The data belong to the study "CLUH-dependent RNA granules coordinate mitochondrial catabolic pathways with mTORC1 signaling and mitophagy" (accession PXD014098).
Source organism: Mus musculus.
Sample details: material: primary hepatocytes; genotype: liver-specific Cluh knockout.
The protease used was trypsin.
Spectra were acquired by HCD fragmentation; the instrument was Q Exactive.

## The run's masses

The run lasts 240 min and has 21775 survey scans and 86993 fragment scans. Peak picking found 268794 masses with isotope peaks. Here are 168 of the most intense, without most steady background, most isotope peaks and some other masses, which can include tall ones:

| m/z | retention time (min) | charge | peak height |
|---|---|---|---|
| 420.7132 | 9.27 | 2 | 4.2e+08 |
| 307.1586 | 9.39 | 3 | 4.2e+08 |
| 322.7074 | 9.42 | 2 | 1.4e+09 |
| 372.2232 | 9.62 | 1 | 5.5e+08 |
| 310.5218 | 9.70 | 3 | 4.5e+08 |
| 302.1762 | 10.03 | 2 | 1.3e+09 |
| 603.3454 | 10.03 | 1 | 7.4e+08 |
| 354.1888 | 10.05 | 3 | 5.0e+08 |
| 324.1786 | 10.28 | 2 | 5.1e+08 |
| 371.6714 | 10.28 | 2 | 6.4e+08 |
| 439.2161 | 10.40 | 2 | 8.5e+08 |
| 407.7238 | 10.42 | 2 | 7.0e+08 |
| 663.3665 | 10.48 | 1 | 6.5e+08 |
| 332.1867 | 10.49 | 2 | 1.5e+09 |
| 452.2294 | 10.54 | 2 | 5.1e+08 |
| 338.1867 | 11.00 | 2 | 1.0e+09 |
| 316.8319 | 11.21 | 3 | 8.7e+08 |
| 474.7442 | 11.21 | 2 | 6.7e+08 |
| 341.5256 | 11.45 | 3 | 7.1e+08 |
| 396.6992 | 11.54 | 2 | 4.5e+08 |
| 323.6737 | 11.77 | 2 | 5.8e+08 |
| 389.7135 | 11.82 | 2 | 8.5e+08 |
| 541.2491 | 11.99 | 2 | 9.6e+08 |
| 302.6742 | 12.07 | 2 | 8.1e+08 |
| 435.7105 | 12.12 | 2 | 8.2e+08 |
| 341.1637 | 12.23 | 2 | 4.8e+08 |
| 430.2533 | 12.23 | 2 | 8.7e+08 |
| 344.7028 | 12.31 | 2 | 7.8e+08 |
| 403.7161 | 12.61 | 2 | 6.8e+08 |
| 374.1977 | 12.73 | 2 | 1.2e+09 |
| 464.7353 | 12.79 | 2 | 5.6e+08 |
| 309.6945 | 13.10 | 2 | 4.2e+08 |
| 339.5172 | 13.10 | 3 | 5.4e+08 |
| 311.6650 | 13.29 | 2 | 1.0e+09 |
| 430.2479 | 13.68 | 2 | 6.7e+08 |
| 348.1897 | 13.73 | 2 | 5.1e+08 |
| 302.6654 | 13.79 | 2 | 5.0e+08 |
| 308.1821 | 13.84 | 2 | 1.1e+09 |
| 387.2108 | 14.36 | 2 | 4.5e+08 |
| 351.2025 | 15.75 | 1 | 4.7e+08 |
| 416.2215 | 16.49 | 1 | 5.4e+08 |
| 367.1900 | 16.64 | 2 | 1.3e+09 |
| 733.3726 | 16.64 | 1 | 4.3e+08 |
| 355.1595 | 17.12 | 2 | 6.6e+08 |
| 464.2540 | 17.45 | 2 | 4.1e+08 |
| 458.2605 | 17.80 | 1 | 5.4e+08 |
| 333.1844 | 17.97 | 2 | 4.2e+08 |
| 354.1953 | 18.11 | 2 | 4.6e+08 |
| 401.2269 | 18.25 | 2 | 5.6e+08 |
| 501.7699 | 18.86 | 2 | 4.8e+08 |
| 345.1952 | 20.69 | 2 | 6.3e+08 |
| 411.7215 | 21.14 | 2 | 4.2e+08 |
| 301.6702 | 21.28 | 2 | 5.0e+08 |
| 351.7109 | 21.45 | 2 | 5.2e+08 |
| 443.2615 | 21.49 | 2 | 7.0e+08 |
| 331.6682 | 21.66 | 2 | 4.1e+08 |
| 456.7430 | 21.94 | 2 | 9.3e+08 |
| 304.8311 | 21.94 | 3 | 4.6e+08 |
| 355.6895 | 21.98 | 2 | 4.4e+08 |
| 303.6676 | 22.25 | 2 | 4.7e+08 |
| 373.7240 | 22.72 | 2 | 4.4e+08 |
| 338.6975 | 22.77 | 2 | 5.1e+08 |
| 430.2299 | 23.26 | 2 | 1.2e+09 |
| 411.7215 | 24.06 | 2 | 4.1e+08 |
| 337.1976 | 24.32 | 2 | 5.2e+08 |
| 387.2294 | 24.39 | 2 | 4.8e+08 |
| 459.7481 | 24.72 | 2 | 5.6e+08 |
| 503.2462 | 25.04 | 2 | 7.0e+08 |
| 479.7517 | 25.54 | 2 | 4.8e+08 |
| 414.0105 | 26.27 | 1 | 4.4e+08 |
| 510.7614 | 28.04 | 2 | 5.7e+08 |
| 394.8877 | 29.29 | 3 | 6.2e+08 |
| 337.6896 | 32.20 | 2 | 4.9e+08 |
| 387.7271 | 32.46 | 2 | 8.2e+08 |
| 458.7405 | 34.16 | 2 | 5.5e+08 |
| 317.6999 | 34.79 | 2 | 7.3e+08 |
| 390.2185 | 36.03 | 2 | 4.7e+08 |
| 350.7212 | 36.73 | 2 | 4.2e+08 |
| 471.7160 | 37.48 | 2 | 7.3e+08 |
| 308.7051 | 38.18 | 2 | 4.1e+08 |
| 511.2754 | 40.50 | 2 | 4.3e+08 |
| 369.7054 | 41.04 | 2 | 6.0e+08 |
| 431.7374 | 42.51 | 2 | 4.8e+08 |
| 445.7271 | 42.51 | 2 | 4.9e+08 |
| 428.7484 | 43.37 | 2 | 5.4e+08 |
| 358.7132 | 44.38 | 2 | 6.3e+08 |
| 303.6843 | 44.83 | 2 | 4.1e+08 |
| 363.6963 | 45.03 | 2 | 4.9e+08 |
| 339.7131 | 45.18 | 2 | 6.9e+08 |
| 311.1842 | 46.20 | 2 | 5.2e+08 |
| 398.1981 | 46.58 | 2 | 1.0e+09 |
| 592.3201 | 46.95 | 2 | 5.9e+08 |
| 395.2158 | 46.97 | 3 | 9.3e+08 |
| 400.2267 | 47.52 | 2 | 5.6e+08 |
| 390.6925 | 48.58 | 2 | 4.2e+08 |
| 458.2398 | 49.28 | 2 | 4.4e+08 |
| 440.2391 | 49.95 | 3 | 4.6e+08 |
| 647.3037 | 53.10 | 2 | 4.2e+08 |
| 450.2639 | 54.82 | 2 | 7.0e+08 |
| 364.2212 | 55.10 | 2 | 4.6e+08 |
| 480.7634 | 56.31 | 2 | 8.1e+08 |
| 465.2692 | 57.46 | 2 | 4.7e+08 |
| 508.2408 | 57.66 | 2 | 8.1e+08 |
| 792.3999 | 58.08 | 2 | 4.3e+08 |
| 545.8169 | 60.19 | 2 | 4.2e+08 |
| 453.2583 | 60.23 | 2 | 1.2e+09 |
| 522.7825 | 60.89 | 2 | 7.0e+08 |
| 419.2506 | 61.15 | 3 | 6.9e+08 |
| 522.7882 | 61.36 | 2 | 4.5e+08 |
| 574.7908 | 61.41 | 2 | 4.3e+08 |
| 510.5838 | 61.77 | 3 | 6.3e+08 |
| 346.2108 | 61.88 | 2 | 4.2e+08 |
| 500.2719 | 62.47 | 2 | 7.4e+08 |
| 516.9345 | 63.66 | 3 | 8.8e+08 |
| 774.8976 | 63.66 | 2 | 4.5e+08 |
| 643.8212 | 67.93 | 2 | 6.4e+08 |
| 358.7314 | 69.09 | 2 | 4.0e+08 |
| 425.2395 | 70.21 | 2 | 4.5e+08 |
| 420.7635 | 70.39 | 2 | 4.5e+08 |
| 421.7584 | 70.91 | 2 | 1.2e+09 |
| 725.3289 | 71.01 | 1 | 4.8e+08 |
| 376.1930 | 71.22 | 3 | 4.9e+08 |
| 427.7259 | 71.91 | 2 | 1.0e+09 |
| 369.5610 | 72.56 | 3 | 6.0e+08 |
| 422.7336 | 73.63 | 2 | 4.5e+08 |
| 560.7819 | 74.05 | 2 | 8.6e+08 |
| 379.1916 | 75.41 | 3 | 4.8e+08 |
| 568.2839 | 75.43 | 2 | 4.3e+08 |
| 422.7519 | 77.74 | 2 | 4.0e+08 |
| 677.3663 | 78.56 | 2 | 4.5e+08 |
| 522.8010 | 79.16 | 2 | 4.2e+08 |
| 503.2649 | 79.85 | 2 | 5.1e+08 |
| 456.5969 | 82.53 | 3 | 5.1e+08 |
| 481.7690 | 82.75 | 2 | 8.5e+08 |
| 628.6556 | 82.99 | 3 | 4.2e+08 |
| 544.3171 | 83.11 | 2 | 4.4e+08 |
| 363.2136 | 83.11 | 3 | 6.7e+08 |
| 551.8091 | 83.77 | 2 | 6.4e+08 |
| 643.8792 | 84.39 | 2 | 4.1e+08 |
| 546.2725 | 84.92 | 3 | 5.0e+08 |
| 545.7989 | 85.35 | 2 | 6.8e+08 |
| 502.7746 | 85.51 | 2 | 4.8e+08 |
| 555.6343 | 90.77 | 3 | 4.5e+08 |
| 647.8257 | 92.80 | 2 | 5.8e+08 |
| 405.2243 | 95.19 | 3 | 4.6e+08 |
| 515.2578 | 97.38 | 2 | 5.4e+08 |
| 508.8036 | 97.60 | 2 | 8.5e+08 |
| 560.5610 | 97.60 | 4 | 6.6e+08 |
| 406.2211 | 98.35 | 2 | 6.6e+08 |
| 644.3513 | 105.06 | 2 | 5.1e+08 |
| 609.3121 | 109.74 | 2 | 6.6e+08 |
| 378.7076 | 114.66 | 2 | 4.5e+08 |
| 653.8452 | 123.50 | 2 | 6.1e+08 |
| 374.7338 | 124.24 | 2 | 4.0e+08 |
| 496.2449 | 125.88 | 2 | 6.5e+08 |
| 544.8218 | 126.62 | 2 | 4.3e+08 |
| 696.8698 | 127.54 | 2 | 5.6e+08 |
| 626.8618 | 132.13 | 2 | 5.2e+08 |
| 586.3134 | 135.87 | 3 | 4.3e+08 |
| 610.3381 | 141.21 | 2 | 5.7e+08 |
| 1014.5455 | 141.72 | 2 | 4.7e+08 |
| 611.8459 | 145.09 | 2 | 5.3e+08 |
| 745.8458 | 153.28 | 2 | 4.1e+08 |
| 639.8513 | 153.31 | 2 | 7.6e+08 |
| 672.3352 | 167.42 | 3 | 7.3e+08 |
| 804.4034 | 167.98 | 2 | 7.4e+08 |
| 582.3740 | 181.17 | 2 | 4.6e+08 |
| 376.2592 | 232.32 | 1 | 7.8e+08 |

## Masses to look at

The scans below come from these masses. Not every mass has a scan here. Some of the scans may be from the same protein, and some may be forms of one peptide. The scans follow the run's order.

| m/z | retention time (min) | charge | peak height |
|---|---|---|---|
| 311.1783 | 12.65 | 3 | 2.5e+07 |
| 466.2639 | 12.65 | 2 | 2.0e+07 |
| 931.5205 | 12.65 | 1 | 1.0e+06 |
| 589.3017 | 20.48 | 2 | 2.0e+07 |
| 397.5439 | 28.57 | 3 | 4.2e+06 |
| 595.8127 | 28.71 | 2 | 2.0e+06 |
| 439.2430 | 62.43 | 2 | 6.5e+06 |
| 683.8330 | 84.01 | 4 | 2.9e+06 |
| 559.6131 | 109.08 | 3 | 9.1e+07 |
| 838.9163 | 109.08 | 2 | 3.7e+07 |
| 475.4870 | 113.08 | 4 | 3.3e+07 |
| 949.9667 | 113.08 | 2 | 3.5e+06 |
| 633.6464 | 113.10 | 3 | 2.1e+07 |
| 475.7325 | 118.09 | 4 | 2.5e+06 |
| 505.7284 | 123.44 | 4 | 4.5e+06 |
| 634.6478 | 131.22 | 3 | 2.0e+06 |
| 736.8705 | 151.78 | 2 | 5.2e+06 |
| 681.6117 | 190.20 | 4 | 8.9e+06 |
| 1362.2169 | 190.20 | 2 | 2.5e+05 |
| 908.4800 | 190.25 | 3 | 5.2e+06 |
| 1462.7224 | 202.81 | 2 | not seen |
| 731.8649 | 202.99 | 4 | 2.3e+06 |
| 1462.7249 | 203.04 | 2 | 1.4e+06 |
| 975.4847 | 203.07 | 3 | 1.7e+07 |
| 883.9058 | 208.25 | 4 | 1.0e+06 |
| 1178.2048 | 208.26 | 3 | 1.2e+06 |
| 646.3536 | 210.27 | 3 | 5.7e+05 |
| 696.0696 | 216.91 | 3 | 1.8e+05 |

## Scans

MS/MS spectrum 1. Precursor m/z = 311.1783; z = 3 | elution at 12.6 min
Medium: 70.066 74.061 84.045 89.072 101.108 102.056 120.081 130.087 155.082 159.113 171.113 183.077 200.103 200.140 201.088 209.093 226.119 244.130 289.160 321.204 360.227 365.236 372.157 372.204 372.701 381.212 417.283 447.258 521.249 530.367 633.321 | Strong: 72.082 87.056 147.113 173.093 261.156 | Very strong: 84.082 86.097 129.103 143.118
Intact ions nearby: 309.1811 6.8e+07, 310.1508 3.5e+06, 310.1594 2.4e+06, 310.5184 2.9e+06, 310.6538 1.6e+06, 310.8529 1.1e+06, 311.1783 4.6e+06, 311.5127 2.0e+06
Peak assignments:
y1: 147.113
y1++: 74.061
y2: 261.156
y3: 360.227
y4: 447.258
y6: 633.321
y7++: 381.212
b2: 171.113
y1-H2O: 129.103
y1-NH3: 130.087
y2-NH3: 244.130
y7-H2O++: 372.204
y7-NH3++: 372.701
a2: 143.118
Imm-V: 72.082
Imm-E-H2O: 84.045
Imm-K-NH3: 84.082
Imm-L/I: 86.097
Imm-N: 87.056
Imm-K: 101.108
Imm-E: 102.056
Call: GLKGESVNK
Confidence: 0.99
Protein: Aldehyde dehydrogenase family 3 member A2 (Aldh3a2, P47740)

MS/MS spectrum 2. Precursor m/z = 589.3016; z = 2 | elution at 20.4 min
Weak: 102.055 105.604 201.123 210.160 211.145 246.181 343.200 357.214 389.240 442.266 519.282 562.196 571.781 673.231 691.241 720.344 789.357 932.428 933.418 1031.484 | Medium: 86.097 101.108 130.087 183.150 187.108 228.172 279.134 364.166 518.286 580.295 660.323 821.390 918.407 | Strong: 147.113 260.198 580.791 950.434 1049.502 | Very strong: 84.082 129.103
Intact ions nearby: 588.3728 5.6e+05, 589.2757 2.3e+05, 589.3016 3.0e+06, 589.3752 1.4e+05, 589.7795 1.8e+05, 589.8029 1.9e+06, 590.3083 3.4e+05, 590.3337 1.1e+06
Peak assignments: no assignments
Call: unknown

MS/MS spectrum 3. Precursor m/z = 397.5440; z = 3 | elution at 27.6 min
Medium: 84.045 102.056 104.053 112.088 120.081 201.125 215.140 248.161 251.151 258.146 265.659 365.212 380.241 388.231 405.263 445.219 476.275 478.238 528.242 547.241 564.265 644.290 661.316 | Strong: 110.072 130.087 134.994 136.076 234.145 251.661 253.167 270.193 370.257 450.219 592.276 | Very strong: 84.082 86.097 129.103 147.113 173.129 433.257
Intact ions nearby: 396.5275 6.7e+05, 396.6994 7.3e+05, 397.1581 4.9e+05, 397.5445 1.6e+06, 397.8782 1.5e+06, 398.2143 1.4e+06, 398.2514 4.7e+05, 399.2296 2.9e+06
Peak assignments:
y1: 147.113
y2: 234.145
y4: 450.219
y5: 564.265
y6: 661.316
b2: 270.193
b3: 433.257
b4++: 265.659
y1-H2O: 129.103
y1-NH3: 130.087
y5-NH3: 547.241
y6-NH3: 644.290
b2-NH3: 253.167
a3: 405.263
Imm-E-H2O: 84.045
Imm-K-NH3: 84.082
Imm-L/I: 86.097
Imm-E: 102.056
Imm-R-NH3: 112.088
Imm-Y: 136.076
Call: LRYPPNSESK
Confidence: 0.99
Protein: Aldehyde dehydrogenase family 3 member A2 (Aldh3a2, P47740)

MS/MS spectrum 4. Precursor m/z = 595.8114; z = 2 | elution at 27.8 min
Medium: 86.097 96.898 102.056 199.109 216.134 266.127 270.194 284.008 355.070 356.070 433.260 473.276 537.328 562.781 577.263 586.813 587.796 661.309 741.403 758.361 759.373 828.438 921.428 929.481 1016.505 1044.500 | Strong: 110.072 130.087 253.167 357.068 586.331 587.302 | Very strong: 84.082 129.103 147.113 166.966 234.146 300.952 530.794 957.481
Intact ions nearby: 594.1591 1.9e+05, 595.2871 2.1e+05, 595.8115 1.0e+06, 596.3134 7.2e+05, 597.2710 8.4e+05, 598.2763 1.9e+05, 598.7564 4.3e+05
The same neutral mass as scan 3, at another charge and at about the same time. Recurring here: that scan's b2, b3, y1, y2 and y6.
Peak assignments:
y1: 147.113
y2: 234.146
y6: 661.309
y7: 758.361
y8: 921.428
b2: 270.194
b3: 433.260
b6: 741.403
b7: 828.438
b8: 957.481
b9: 1044.500
y1-H2O: 129.103
y1-NH3: 130.087
y2-H2O: 216.134
b2-NH3: 253.167
a8: 929.481
prec-H2O++: 586.813
prec-NH3++: 587.302
Imm-K-NH3: 84.082
Imm-L/I: 86.097
Imm-E: 102.056
Call: LRYPPNSESK
Confidence: 0.99
Protein: Aldehyde dehydrogenase family 3 member A2 (Aldh3a2, P47740)

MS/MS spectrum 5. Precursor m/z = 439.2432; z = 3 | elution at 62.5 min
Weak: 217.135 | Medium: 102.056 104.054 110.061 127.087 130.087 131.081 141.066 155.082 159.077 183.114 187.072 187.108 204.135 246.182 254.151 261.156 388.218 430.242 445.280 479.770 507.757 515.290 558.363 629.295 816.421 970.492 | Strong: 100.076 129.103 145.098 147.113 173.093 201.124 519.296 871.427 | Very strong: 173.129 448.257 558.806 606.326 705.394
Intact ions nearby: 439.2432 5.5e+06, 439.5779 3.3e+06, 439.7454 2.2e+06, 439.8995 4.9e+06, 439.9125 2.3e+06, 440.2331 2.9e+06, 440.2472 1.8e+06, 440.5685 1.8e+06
Peak assignments: no assignments
Call: none found

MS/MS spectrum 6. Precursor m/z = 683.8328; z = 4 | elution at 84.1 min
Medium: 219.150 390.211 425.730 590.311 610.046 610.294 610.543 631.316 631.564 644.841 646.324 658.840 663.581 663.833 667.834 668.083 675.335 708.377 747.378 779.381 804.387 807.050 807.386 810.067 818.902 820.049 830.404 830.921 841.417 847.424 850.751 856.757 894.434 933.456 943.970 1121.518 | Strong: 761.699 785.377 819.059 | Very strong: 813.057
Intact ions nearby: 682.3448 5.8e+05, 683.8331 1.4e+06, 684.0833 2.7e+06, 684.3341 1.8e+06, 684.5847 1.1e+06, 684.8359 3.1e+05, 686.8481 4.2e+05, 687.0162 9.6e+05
Peak assignments: no assignments
Call: unidentified

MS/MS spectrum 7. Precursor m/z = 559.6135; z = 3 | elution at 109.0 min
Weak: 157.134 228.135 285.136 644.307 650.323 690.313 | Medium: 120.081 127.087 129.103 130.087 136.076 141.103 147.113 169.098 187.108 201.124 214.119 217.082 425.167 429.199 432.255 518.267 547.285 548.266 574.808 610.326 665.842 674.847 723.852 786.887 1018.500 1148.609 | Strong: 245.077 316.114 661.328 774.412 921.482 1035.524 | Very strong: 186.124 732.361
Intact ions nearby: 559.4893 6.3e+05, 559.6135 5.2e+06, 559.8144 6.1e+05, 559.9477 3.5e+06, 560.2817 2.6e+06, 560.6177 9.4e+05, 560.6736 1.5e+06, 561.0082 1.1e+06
Peak assignments:
y1: 147.113
y3: 432.255
y4: 547.285
y5: 661.328
y6: 774.412
y7: 921.482
y8: 1035.524
y8++: 518.267
y9: 1148.609
y9++: 574.808
y10++: 610.326
y11++: 674.847
y12++: 732.361
b2: 214.119
y1-H2O: 129.103
y1-NH3: 130.087
y5-NH3: 644.307
y8-NH3: 1018.500
y11-H2O++: 665.842
y12-NH3++: 723.852
a2: 186.124
int(DE-CO): 217.082
int(IN): 228.135
int(DE): 245.077
int(DEA): 316.114
int(DEAI): 429.199
Imm-F: 120.081
Call: NVDEAINFINDREK
Confidence: 0.99
Protein: Aldehyde dehydrogenase family 3 member A2 (Aldh3a2, P47740)

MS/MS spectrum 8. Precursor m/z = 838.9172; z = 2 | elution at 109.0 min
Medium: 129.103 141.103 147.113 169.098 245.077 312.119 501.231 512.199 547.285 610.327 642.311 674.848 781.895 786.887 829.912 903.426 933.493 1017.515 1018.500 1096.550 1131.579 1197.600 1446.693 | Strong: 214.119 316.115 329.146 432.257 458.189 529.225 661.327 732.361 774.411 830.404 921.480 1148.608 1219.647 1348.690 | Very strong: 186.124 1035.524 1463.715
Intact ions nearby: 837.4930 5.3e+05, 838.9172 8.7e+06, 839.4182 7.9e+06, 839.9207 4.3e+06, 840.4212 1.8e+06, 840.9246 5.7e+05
The same neutral mass as scan 7, at another charge and at about the same time. Shared peaks include scan 7's y5, y6, y7, y8, y9, y10++, y11++ and y12++.
Peak assignments:
y1: 147.113
y3: 432.257
y4: 547.285
y5: 661.327
y6: 774.411
y7: 921.480
y8: 1035.524
y9: 1148.608
y10: 1219.647
y10++: 610.327
y11: 1348.690
y11++: 674.848
y12: 1463.715
y12++: 732.361
y13++: 781.895
b2: 214.119
b3: 329.146
b4: 458.189
b5: 529.225
b6: 642.311
b8: 903.426
y1-H2O: 129.103
y8-H2O: 1017.515
y8-NH3: 1018.500
y9-NH3: 1131.579
y12-NH3: 1446.693
b3-NH3: 312.119
b5-NH3: 512.199
a2: 186.124
a5: 501.231
prec-H2O++: 829.912
prec-NH3++: 830.404
int(DE): 245.077
int(DEA): 316.115
Call: NVDEAINFINDREK
Confidence: 0.99
Protein: Aldehyde dehydrogenase family 3 member A2 (Aldh3a2, P47740)

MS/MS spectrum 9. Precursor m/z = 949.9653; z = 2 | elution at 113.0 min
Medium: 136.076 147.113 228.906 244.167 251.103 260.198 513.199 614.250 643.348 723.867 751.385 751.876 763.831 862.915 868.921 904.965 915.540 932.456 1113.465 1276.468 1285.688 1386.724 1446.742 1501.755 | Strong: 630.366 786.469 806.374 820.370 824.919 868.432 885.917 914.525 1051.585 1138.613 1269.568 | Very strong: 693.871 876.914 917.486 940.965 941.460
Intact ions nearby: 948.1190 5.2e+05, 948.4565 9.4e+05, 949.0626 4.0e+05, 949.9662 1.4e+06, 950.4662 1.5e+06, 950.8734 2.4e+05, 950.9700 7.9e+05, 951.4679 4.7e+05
Peak assignments:
y1: 147.113
y2: 260.198
y5: 630.366
y6: 786.469
y7: 914.525
y8: 1051.585
y9: 1138.613
y10: 1285.688
y10++: 643.348
y11: 1386.724
y11++: 693.871
y12: 1501.755
y12++: 751.385
y13++: 824.919
y14++: 868.432
b2: 251.103
b4: 513.199
b5: 614.250
b9: 1113.465
b10: 1269.568
b12++: 763.831
b13++: 820.370
b14++: 876.914
prec-H2O++: 940.965
prec-NH3++: 941.460
Imm-Y: 136.076
Call: YSFDTFSHQRPC[+57.0215]LLK
Confidence: 0.99
Protein: Aldehyde dehydrogenase family 3 member A2 (Aldh3a2, P47740)

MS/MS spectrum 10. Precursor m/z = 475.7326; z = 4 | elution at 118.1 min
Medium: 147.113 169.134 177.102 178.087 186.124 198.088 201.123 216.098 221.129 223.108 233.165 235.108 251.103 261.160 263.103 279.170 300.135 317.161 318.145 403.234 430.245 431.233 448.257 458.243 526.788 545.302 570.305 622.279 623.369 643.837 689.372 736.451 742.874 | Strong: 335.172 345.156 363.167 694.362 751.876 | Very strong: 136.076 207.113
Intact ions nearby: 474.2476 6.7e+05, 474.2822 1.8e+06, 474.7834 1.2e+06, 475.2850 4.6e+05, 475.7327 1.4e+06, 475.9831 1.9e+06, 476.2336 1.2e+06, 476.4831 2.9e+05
Against scan 9, this peptide measures about 0.99 Da heavier. The peaks in common include that scan's b2 and y1. Shifted by that mass, divided by the ion's charge: scan 9's y10++ to 643.837, y11++ to 694.362, y12++ to 751.876.
Peak assignments:
y1: 147.113
y8++: 526.788
y9++: 570.305
y10++: 643.837
y11++: 694.362
y12++: 751.876
b2: 251.103
y12-H2O++: 742.874
a2: 223.108
int(SF-CO): 207.113
int(SF): 235.108
int(FD): 263.103
Imm-Y: 136.076
Call: YSFDTFSHQ[+0.9840]RPC[+57.0215]LLK
Confidence: 0.90
Protein: Aldehyde dehydrogenase family 3 member A2 (Aldh3a2, P47740)

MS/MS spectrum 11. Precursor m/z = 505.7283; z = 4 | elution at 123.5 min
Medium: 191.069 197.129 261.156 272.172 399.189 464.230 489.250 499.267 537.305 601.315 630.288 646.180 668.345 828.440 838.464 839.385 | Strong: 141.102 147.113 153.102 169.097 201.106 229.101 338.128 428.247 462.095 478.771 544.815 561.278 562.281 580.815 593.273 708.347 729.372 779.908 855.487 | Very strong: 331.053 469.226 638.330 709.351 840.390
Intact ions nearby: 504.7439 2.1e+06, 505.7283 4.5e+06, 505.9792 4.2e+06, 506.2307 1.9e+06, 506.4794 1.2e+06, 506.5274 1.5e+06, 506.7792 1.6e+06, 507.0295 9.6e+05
Peak assignments: no assignments
Call: no confident match

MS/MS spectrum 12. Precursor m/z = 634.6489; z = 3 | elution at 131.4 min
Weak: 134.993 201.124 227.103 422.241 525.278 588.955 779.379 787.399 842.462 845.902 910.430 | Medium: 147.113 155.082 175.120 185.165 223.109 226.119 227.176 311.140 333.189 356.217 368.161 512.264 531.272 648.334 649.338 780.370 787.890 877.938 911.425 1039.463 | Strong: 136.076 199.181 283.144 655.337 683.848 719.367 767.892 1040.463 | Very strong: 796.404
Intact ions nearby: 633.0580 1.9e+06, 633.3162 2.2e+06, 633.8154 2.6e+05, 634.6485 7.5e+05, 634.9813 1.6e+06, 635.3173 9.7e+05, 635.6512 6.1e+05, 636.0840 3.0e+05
Peak assignments:
y1: 175.120
y3: 333.189
y10++: 525.278
y12++: 655.337
y13++: 683.848
y14++: 719.367
y15++: 767.892
y15+++: 512.264
y16++: 796.404
y16+++: 531.272
y17++: 877.938
b2: 311.140
b3: 368.161
y16-H2O++: 787.399
y16-NH3++: 787.890
a2: 283.144
int(GP): 155.082
int(GPA): 226.119
int(PYGIFA): 649.338
Imm-Y: 136.076
Call: FYGPAGPYGIFAGRDASR
Confidence: 0.99
Protein: Membrane-associated progesterone receptor component 2 (Pgrmc2, Q80UU9)

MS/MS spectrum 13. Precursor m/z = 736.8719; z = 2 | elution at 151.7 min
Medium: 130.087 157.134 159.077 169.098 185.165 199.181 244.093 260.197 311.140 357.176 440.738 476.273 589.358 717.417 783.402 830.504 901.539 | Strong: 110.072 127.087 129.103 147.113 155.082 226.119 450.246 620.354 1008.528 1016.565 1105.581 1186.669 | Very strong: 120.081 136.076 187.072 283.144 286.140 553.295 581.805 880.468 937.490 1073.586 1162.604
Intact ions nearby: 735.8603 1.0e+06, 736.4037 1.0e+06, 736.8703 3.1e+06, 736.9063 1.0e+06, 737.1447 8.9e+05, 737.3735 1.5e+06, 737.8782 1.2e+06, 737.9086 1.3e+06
Against scan 12, this peptide measures about 429.20 Da lighter. Recurring here: scan 12's b2. Moved by the same mass, divided by the ion's charge: that scan's y12++ to 440.738 (y8++ here), y15++ to 553.295 (y11++ here), y16++ to 581.805 (y12++ here).
Peak assignments:
y4: 450.246
y6: 620.354
y8: 880.468
y8++: 440.738
y9: 937.490
y10: 1008.528
y11: 1105.581
y11++: 553.295
y12: 1162.604
y12++: 581.805
b2: 311.140
a2: 283.144
int(GP-CO): 127.087
int(GP): 155.082
int(PA): 169.098
int(GPA): 226.119
Imm-F: 120.081
Imm-Y: 136.076
Call: FYGPAGPYGIFAGR
Confidence: 0.99
Protein: Membrane-associated progesterone receptor component 2 (Pgrmc2, Q80UU9)

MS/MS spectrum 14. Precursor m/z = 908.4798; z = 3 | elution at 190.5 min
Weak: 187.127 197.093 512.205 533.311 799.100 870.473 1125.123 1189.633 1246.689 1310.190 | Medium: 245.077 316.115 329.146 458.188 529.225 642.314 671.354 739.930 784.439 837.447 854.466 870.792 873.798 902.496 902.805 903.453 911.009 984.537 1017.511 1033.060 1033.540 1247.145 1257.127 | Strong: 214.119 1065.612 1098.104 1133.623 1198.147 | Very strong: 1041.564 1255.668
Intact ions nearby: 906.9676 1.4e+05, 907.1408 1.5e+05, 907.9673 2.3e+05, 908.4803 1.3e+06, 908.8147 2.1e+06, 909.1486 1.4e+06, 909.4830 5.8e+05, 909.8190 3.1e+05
Compared with scan 8, this peptide measures about 1046.60 Da heavier. The peaks in common include scan 8's b2, b3, b4, b5 and b6. Shifted by that mass, divided by the ion's charge: that scan's y10++ to 1133.623 (y19++ here), y11++ to 1198.147 (y20++ here), y12++ to 1255.668 (y21++ here).
Peak assignments:
y5: 671.354
y6: 784.439
y9: 1065.612
y9++: 533.311
y12++: 739.930
y14++: 854.466
y15++: 911.009
y16++: 984.537
y17++: 1041.564
y18++: 1098.104
y19++: 1133.623
y20++: 1198.147
y20+++: 799.100
y21++: 1255.668
y21+++: 837.447
b2: 214.119
b3: 329.146
b4: 458.188
b5: 529.225
b6: 642.314
y15-NH3++: 902.496
y17-NH3++: 1033.060
y19-NH3++: 1125.123
y20-NH3++: 1189.633
y21-NH3++: 1247.145
b2-NH3: 197.093
b5-NH3: 512.205
prec-NH3+++: 902.805
int(DE): 245.077
int(DEA): 316.115
Call: NVDEAINFINDREKPLALYVFSR
Confidence: 0.99
Protein: Aldehyde dehydrogenase family 3 member A2 (Aldh3a2, P47740)

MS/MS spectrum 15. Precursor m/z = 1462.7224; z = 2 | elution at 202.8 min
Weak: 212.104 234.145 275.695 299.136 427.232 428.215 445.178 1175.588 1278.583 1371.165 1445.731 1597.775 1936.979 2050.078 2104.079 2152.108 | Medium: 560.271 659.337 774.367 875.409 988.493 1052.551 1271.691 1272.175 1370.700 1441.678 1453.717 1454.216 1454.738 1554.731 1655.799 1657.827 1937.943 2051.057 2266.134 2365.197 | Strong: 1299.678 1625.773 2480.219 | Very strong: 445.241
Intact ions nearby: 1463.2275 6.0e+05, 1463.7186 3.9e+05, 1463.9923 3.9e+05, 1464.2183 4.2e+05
Peak assignments:
y2: 234.145
y4: 445.241
y5: 560.271
y6: 659.337
y7: 774.367
y8: 875.409
y9: 988.493
y12: 1299.678
y13: 1370.700
y19: 2104.079
y19++: 1052.551
y21++: 1175.588
b12: 1278.583
b14: 1554.731
b15: 1625.773
b18: 1936.979
b21: 2266.134
b22: 2365.197
b23: 2480.219
y4-H2O: 427.232
y4-NH3: 428.215
a15: 1597.775
prec-H2O++: 1453.717
prec-NH3++: 1454.216
int(PN): 212.104
int(PNS): 299.136
Call: IAFGGEMDEATRYLAPTILTDVDPNSK
Confidence: 0.90
Protein: Aldehyde dehydrogenase family 3 member A2 (Aldh3a2, P47740)

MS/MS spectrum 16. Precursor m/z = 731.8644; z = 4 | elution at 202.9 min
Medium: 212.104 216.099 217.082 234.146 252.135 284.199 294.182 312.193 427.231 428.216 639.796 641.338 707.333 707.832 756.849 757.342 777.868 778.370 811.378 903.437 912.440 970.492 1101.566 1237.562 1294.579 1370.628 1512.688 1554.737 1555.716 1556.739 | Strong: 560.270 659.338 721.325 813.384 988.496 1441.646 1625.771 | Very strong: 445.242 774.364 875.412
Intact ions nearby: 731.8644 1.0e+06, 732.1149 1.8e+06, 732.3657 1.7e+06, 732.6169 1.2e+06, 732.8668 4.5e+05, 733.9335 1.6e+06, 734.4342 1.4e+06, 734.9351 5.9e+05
Same neutral mass as scan 15, in a different charge state and at about the same time. The peaks in common include that scan's b15, y2, y4, y5, y6, y7, y8 and y9.
Peak assignments:
y2: 234.146
y4: 445.242
y5: 560.270
y6: 659.338
y7: 774.364
y8: 875.412
y9: 988.496
b12++: 639.796
b13: 1441.646
b13++: 721.325
b14: 1554.737
b14++: 777.868
b15: 1625.771
b15++: 813.384
b17++: 912.440
y4-H2O: 427.231
y4-NH3: 428.216
y7-NH3: 757.342
y9-H2O: 970.492
b17-H2O++: 903.437
int(PN): 212.104
int(TD): 217.082
int(PTI-H2O): 294.182
int(PTI): 312.193
b14++ isotope: 778.370
Call: IAFGGEMDEATRYLAPTILTDVDPNSK
Confidence: 0.90
Protein: Aldehyde dehydrogenase family 3 member A2 (Aldh3a2, P47740)

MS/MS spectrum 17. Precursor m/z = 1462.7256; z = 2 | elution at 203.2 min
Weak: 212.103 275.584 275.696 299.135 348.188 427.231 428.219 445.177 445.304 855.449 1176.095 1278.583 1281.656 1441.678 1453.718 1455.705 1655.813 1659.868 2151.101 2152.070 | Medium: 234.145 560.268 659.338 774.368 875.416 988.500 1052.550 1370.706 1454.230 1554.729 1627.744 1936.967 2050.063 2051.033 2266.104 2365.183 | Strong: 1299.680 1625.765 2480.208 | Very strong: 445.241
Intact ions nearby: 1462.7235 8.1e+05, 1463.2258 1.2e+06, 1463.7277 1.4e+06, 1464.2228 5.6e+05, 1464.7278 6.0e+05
Same precursor as scan 15 and at about the same time. Shared peaks include scan 15's y5, y6, y7, y8, y9, y12, y13 and y19++.
Peak assignments:
y2: 234.145
y3: 348.188
y4: 445.241
y5: 560.268
y6: 659.338
y7: 774.368
y8: 875.416
y9: 988.500
y12: 1299.680
y13: 1370.706
y19++: 1052.550
b12: 1278.583
b14: 1554.729
b15: 1625.765
b18: 1936.967
b20: 2151.101
b21: 2266.104
b22: 2365.183
b23: 2480.208
y4-H2O: 427.231
y4-NH3: 428.219
prec-H2O++: 1453.718
int(PN): 212.103
int(PNS): 299.135
Call: IAFGGEMDEATRYLAPTILTDVDPNSK
Confidence: 0.90
Protein: Aldehyde dehydrogenase family 3 member A2 (Aldh3a2, P47740)

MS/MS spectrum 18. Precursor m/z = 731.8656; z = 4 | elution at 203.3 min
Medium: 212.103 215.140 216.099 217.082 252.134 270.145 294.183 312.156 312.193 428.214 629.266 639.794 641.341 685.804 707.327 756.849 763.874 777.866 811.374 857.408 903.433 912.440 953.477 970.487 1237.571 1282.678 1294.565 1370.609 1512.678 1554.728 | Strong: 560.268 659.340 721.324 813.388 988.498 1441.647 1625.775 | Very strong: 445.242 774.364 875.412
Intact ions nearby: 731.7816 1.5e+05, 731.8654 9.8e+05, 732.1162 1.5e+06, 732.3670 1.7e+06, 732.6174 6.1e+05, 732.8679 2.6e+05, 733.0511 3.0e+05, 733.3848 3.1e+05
Same neutral mass as scan 15, at another charge and at about the same time. Shared peaks include that scan's b14, b15, y4, y5, y6, y7, y8 and y9.
Peak assignments:
y4: 445.242
y5: 560.268
y6: 659.340
y7: 774.364
y8: 875.412
y9: 988.498
b12++: 639.794
b13: 1441.647
b13++: 721.324
b14: 1554.728
b14++: 777.866
b15: 1625.775
b15++: 813.388
b17++: 912.440
y4-NH3: 428.214
y8-H2O: 857.408
y9-H2O: 970.487
y12-H2O++: 641.341
b17-H2O++: 903.433
int(PN): 212.103
int(TI): 215.140
int(TD): 217.082
int(APT-H2O): 252.134
int(APT): 270.145
int(PTI-H2O): 294.183
int(VDP): 312.156
int(PTI): 312.193
Call: IAFGGEMDEATRYLAPTILTDVDPNSK
Confidence: 0.90
Protein: Aldehyde dehydrogenase family 3 member A2 (Aldh3a2, P47740)

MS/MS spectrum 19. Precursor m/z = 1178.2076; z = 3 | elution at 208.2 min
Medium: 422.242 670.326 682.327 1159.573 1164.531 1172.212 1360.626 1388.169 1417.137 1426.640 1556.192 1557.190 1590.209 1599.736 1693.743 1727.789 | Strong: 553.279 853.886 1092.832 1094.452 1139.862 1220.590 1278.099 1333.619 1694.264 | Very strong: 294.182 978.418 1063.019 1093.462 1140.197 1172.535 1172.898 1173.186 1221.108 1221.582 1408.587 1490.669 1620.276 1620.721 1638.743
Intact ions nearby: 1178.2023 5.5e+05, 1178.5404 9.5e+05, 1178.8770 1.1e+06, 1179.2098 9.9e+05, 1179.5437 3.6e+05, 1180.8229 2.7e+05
Peak assignments:
y2: 294.182
y3: 422.242
y4: 553.279
y5: 682.327
y10++: 670.326
y12: 1599.736
y13: 1727.789
y17++: 1063.019
y20++: 1220.590
y21++: 1278.099
y23++: 1417.137
y28+++: 1139.862
b8: 978.418
b9: 1093.462
b12: 1408.587
b15++: 853.886
b25++: 1490.669
b26++: 1556.192
b28++: 1693.743
prec-H2O+++: 1172.212
prec-NH3+++: 1172.535
y28+++ isotope: 1140.197
Call: DALRDEYDDLSDLNAVQMESVREWEMQFK
Confidence: 0.90
Protein: Membrane-associated progesterone receptor component 2 (Pgrmc2, Q80UU9)

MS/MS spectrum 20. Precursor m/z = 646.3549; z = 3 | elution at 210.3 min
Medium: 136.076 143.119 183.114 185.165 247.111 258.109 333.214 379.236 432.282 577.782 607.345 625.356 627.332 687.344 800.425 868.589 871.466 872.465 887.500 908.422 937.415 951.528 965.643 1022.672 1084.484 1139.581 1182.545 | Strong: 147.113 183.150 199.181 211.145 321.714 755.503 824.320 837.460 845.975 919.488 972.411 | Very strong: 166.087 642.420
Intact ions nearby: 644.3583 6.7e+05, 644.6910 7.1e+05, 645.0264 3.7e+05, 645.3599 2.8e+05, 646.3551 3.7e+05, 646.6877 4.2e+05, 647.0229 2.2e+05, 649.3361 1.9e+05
Peak assignments:
y1: 147.113
y3: 333.214
y4: 432.282
y6: 642.420
y6++: 321.714
y7: 755.503
y8: 868.589
y9: 965.643
y10: 1022.672
y15++: 845.975
y16++: 919.488
b2: 247.111
b8: 972.411
b10: 1182.545
y15-NH3++: 837.460
y16-CH4SO++: 887.500
b2-CH4SO: 183.114
int(PI-CO): 183.150
int(PI): 211.145
int(QE): 258.109
Call: VM[+15.9949]QEEIFGPILPIVSVK plus a sodium ion in place of a proton (+21.982 Da), site not determined
Confidence: 0.90
Protein: Aldehyde dehydrogenase family 3 member A2 (Aldh3a2, P47740)

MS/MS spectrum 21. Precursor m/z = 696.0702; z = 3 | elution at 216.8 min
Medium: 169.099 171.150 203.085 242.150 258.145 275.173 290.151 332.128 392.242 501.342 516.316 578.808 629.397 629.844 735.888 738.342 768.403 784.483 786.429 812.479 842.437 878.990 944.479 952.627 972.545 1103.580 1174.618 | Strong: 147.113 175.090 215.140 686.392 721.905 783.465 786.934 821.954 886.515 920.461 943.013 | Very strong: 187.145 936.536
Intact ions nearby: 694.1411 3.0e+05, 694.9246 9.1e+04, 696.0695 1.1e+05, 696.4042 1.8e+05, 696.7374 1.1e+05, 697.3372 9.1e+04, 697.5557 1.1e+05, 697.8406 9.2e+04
Peak assignments:
y1: 147.113
y2: 275.173
y4: 501.342
y5: 629.397
y8: 952.627
y14++: 812.479
y16++: 936.536
b2: 215.140
y2-NH3: 258.145
b8-H2O: 886.515
a2: 187.145
int(LQ): 242.150
Call: TLTFALRTDDPLLQLLQK
Confidence: 0.90
Protein: m7GpppX diphosphatase (Dcps, Q9DAR7)

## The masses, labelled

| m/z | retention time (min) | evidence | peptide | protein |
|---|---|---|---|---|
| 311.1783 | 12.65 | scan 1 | GLKGESVNK | Aldh3a2 |
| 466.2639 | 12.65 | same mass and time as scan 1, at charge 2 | GLKGESVNK | Aldh3a2 |
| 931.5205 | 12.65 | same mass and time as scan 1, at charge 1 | GLKGESVNK | Aldh3a2 |
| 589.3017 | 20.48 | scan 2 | not assigned | - |
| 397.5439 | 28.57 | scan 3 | LRYPPNSESK | Aldh3a2 |
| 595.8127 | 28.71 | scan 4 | LRYPPNSESK | Aldh3a2 |
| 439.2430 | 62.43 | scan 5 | not assigned | - |
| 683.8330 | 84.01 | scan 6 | not assigned | - |
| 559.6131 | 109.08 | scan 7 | NVDEAINFINDREK | Aldh3a2 |
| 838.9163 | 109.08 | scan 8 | NVDEAINFINDREK | Aldh3a2 |
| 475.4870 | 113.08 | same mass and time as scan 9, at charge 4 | YSFDTFSHQRPC[+57.0215]LLK | Aldh3a2 |
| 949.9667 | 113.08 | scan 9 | YSFDTFSHQRPC[+57.0215]LLK | Aldh3a2 |
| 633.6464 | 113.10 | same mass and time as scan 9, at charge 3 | YSFDTFSHQRPC[+57.0215]LLK | Aldh3a2 |
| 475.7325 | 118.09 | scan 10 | YSFDTFSHQ[+0.9840]RPC[+57.0215]LLK | Aldh3a2 |
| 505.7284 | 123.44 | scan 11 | not assigned | - |
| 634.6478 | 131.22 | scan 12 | FYGPAGPYGIFAGRDASR | Pgrmc2 |
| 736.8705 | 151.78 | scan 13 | FYGPAGPYGIFAGR | Pgrmc2 |
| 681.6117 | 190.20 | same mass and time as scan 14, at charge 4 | NVDEAINFINDREKPLALYVFSR | Aldh3a2 |
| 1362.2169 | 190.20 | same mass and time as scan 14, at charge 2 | NVDEAINFINDREKPLALYVFSR | Aldh3a2 |
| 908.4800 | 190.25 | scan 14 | NVDEAINFINDREKPLALYVFSR | Aldh3a2 |
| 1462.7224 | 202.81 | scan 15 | IAFGGEMDEATRYLAPTILTDVDPNSK | Aldh3a2 |
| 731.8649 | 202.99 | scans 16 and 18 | IAFGGEMDEATRYLAPTILTDVDPNSK | Aldh3a2 |
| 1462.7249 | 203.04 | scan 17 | IAFGGEMDEATRYLAPTILTDVDPNSK | Aldh3a2 |
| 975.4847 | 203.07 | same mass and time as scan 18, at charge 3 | IAFGGEMDEATRYLAPTILTDVDPNSK | Aldh3a2 |
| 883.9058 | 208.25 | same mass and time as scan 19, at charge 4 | DALRDEYDDLSDLNAVQMESVREWEMQFK | Pgrmc2 |
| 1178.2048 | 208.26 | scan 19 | DALRDEYDDLSDLNAVQMESVREWEMQFK | Pgrmc2 |
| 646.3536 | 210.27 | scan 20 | VM[+15.9949]QEEIFGPILPIVSVK with a sodium ion in place of a proton (+21.982 Da); the site is not settled | Aldh3a2 |
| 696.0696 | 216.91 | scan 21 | TLTFALRTDDPLLQLLQK | Dcps |

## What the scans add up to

- Scans 1, 3, 4, 7, 8, 9, 10, 14, 15, 16, 17, 18 and 20: 7 peptides of Aldehyde dehydrogenase family 3 member A2 (Aldh3a2, P47740). These scans cover residues 300-366 and 414-447 of its 484 residues.
- Scans 12, 13 and 19: 3 peptides of Membrane-associated progesterone receptor component 2 (Pgrmc2, Q80UU9). These scans cover residues 130-147 and 157-185 of its 217 residues.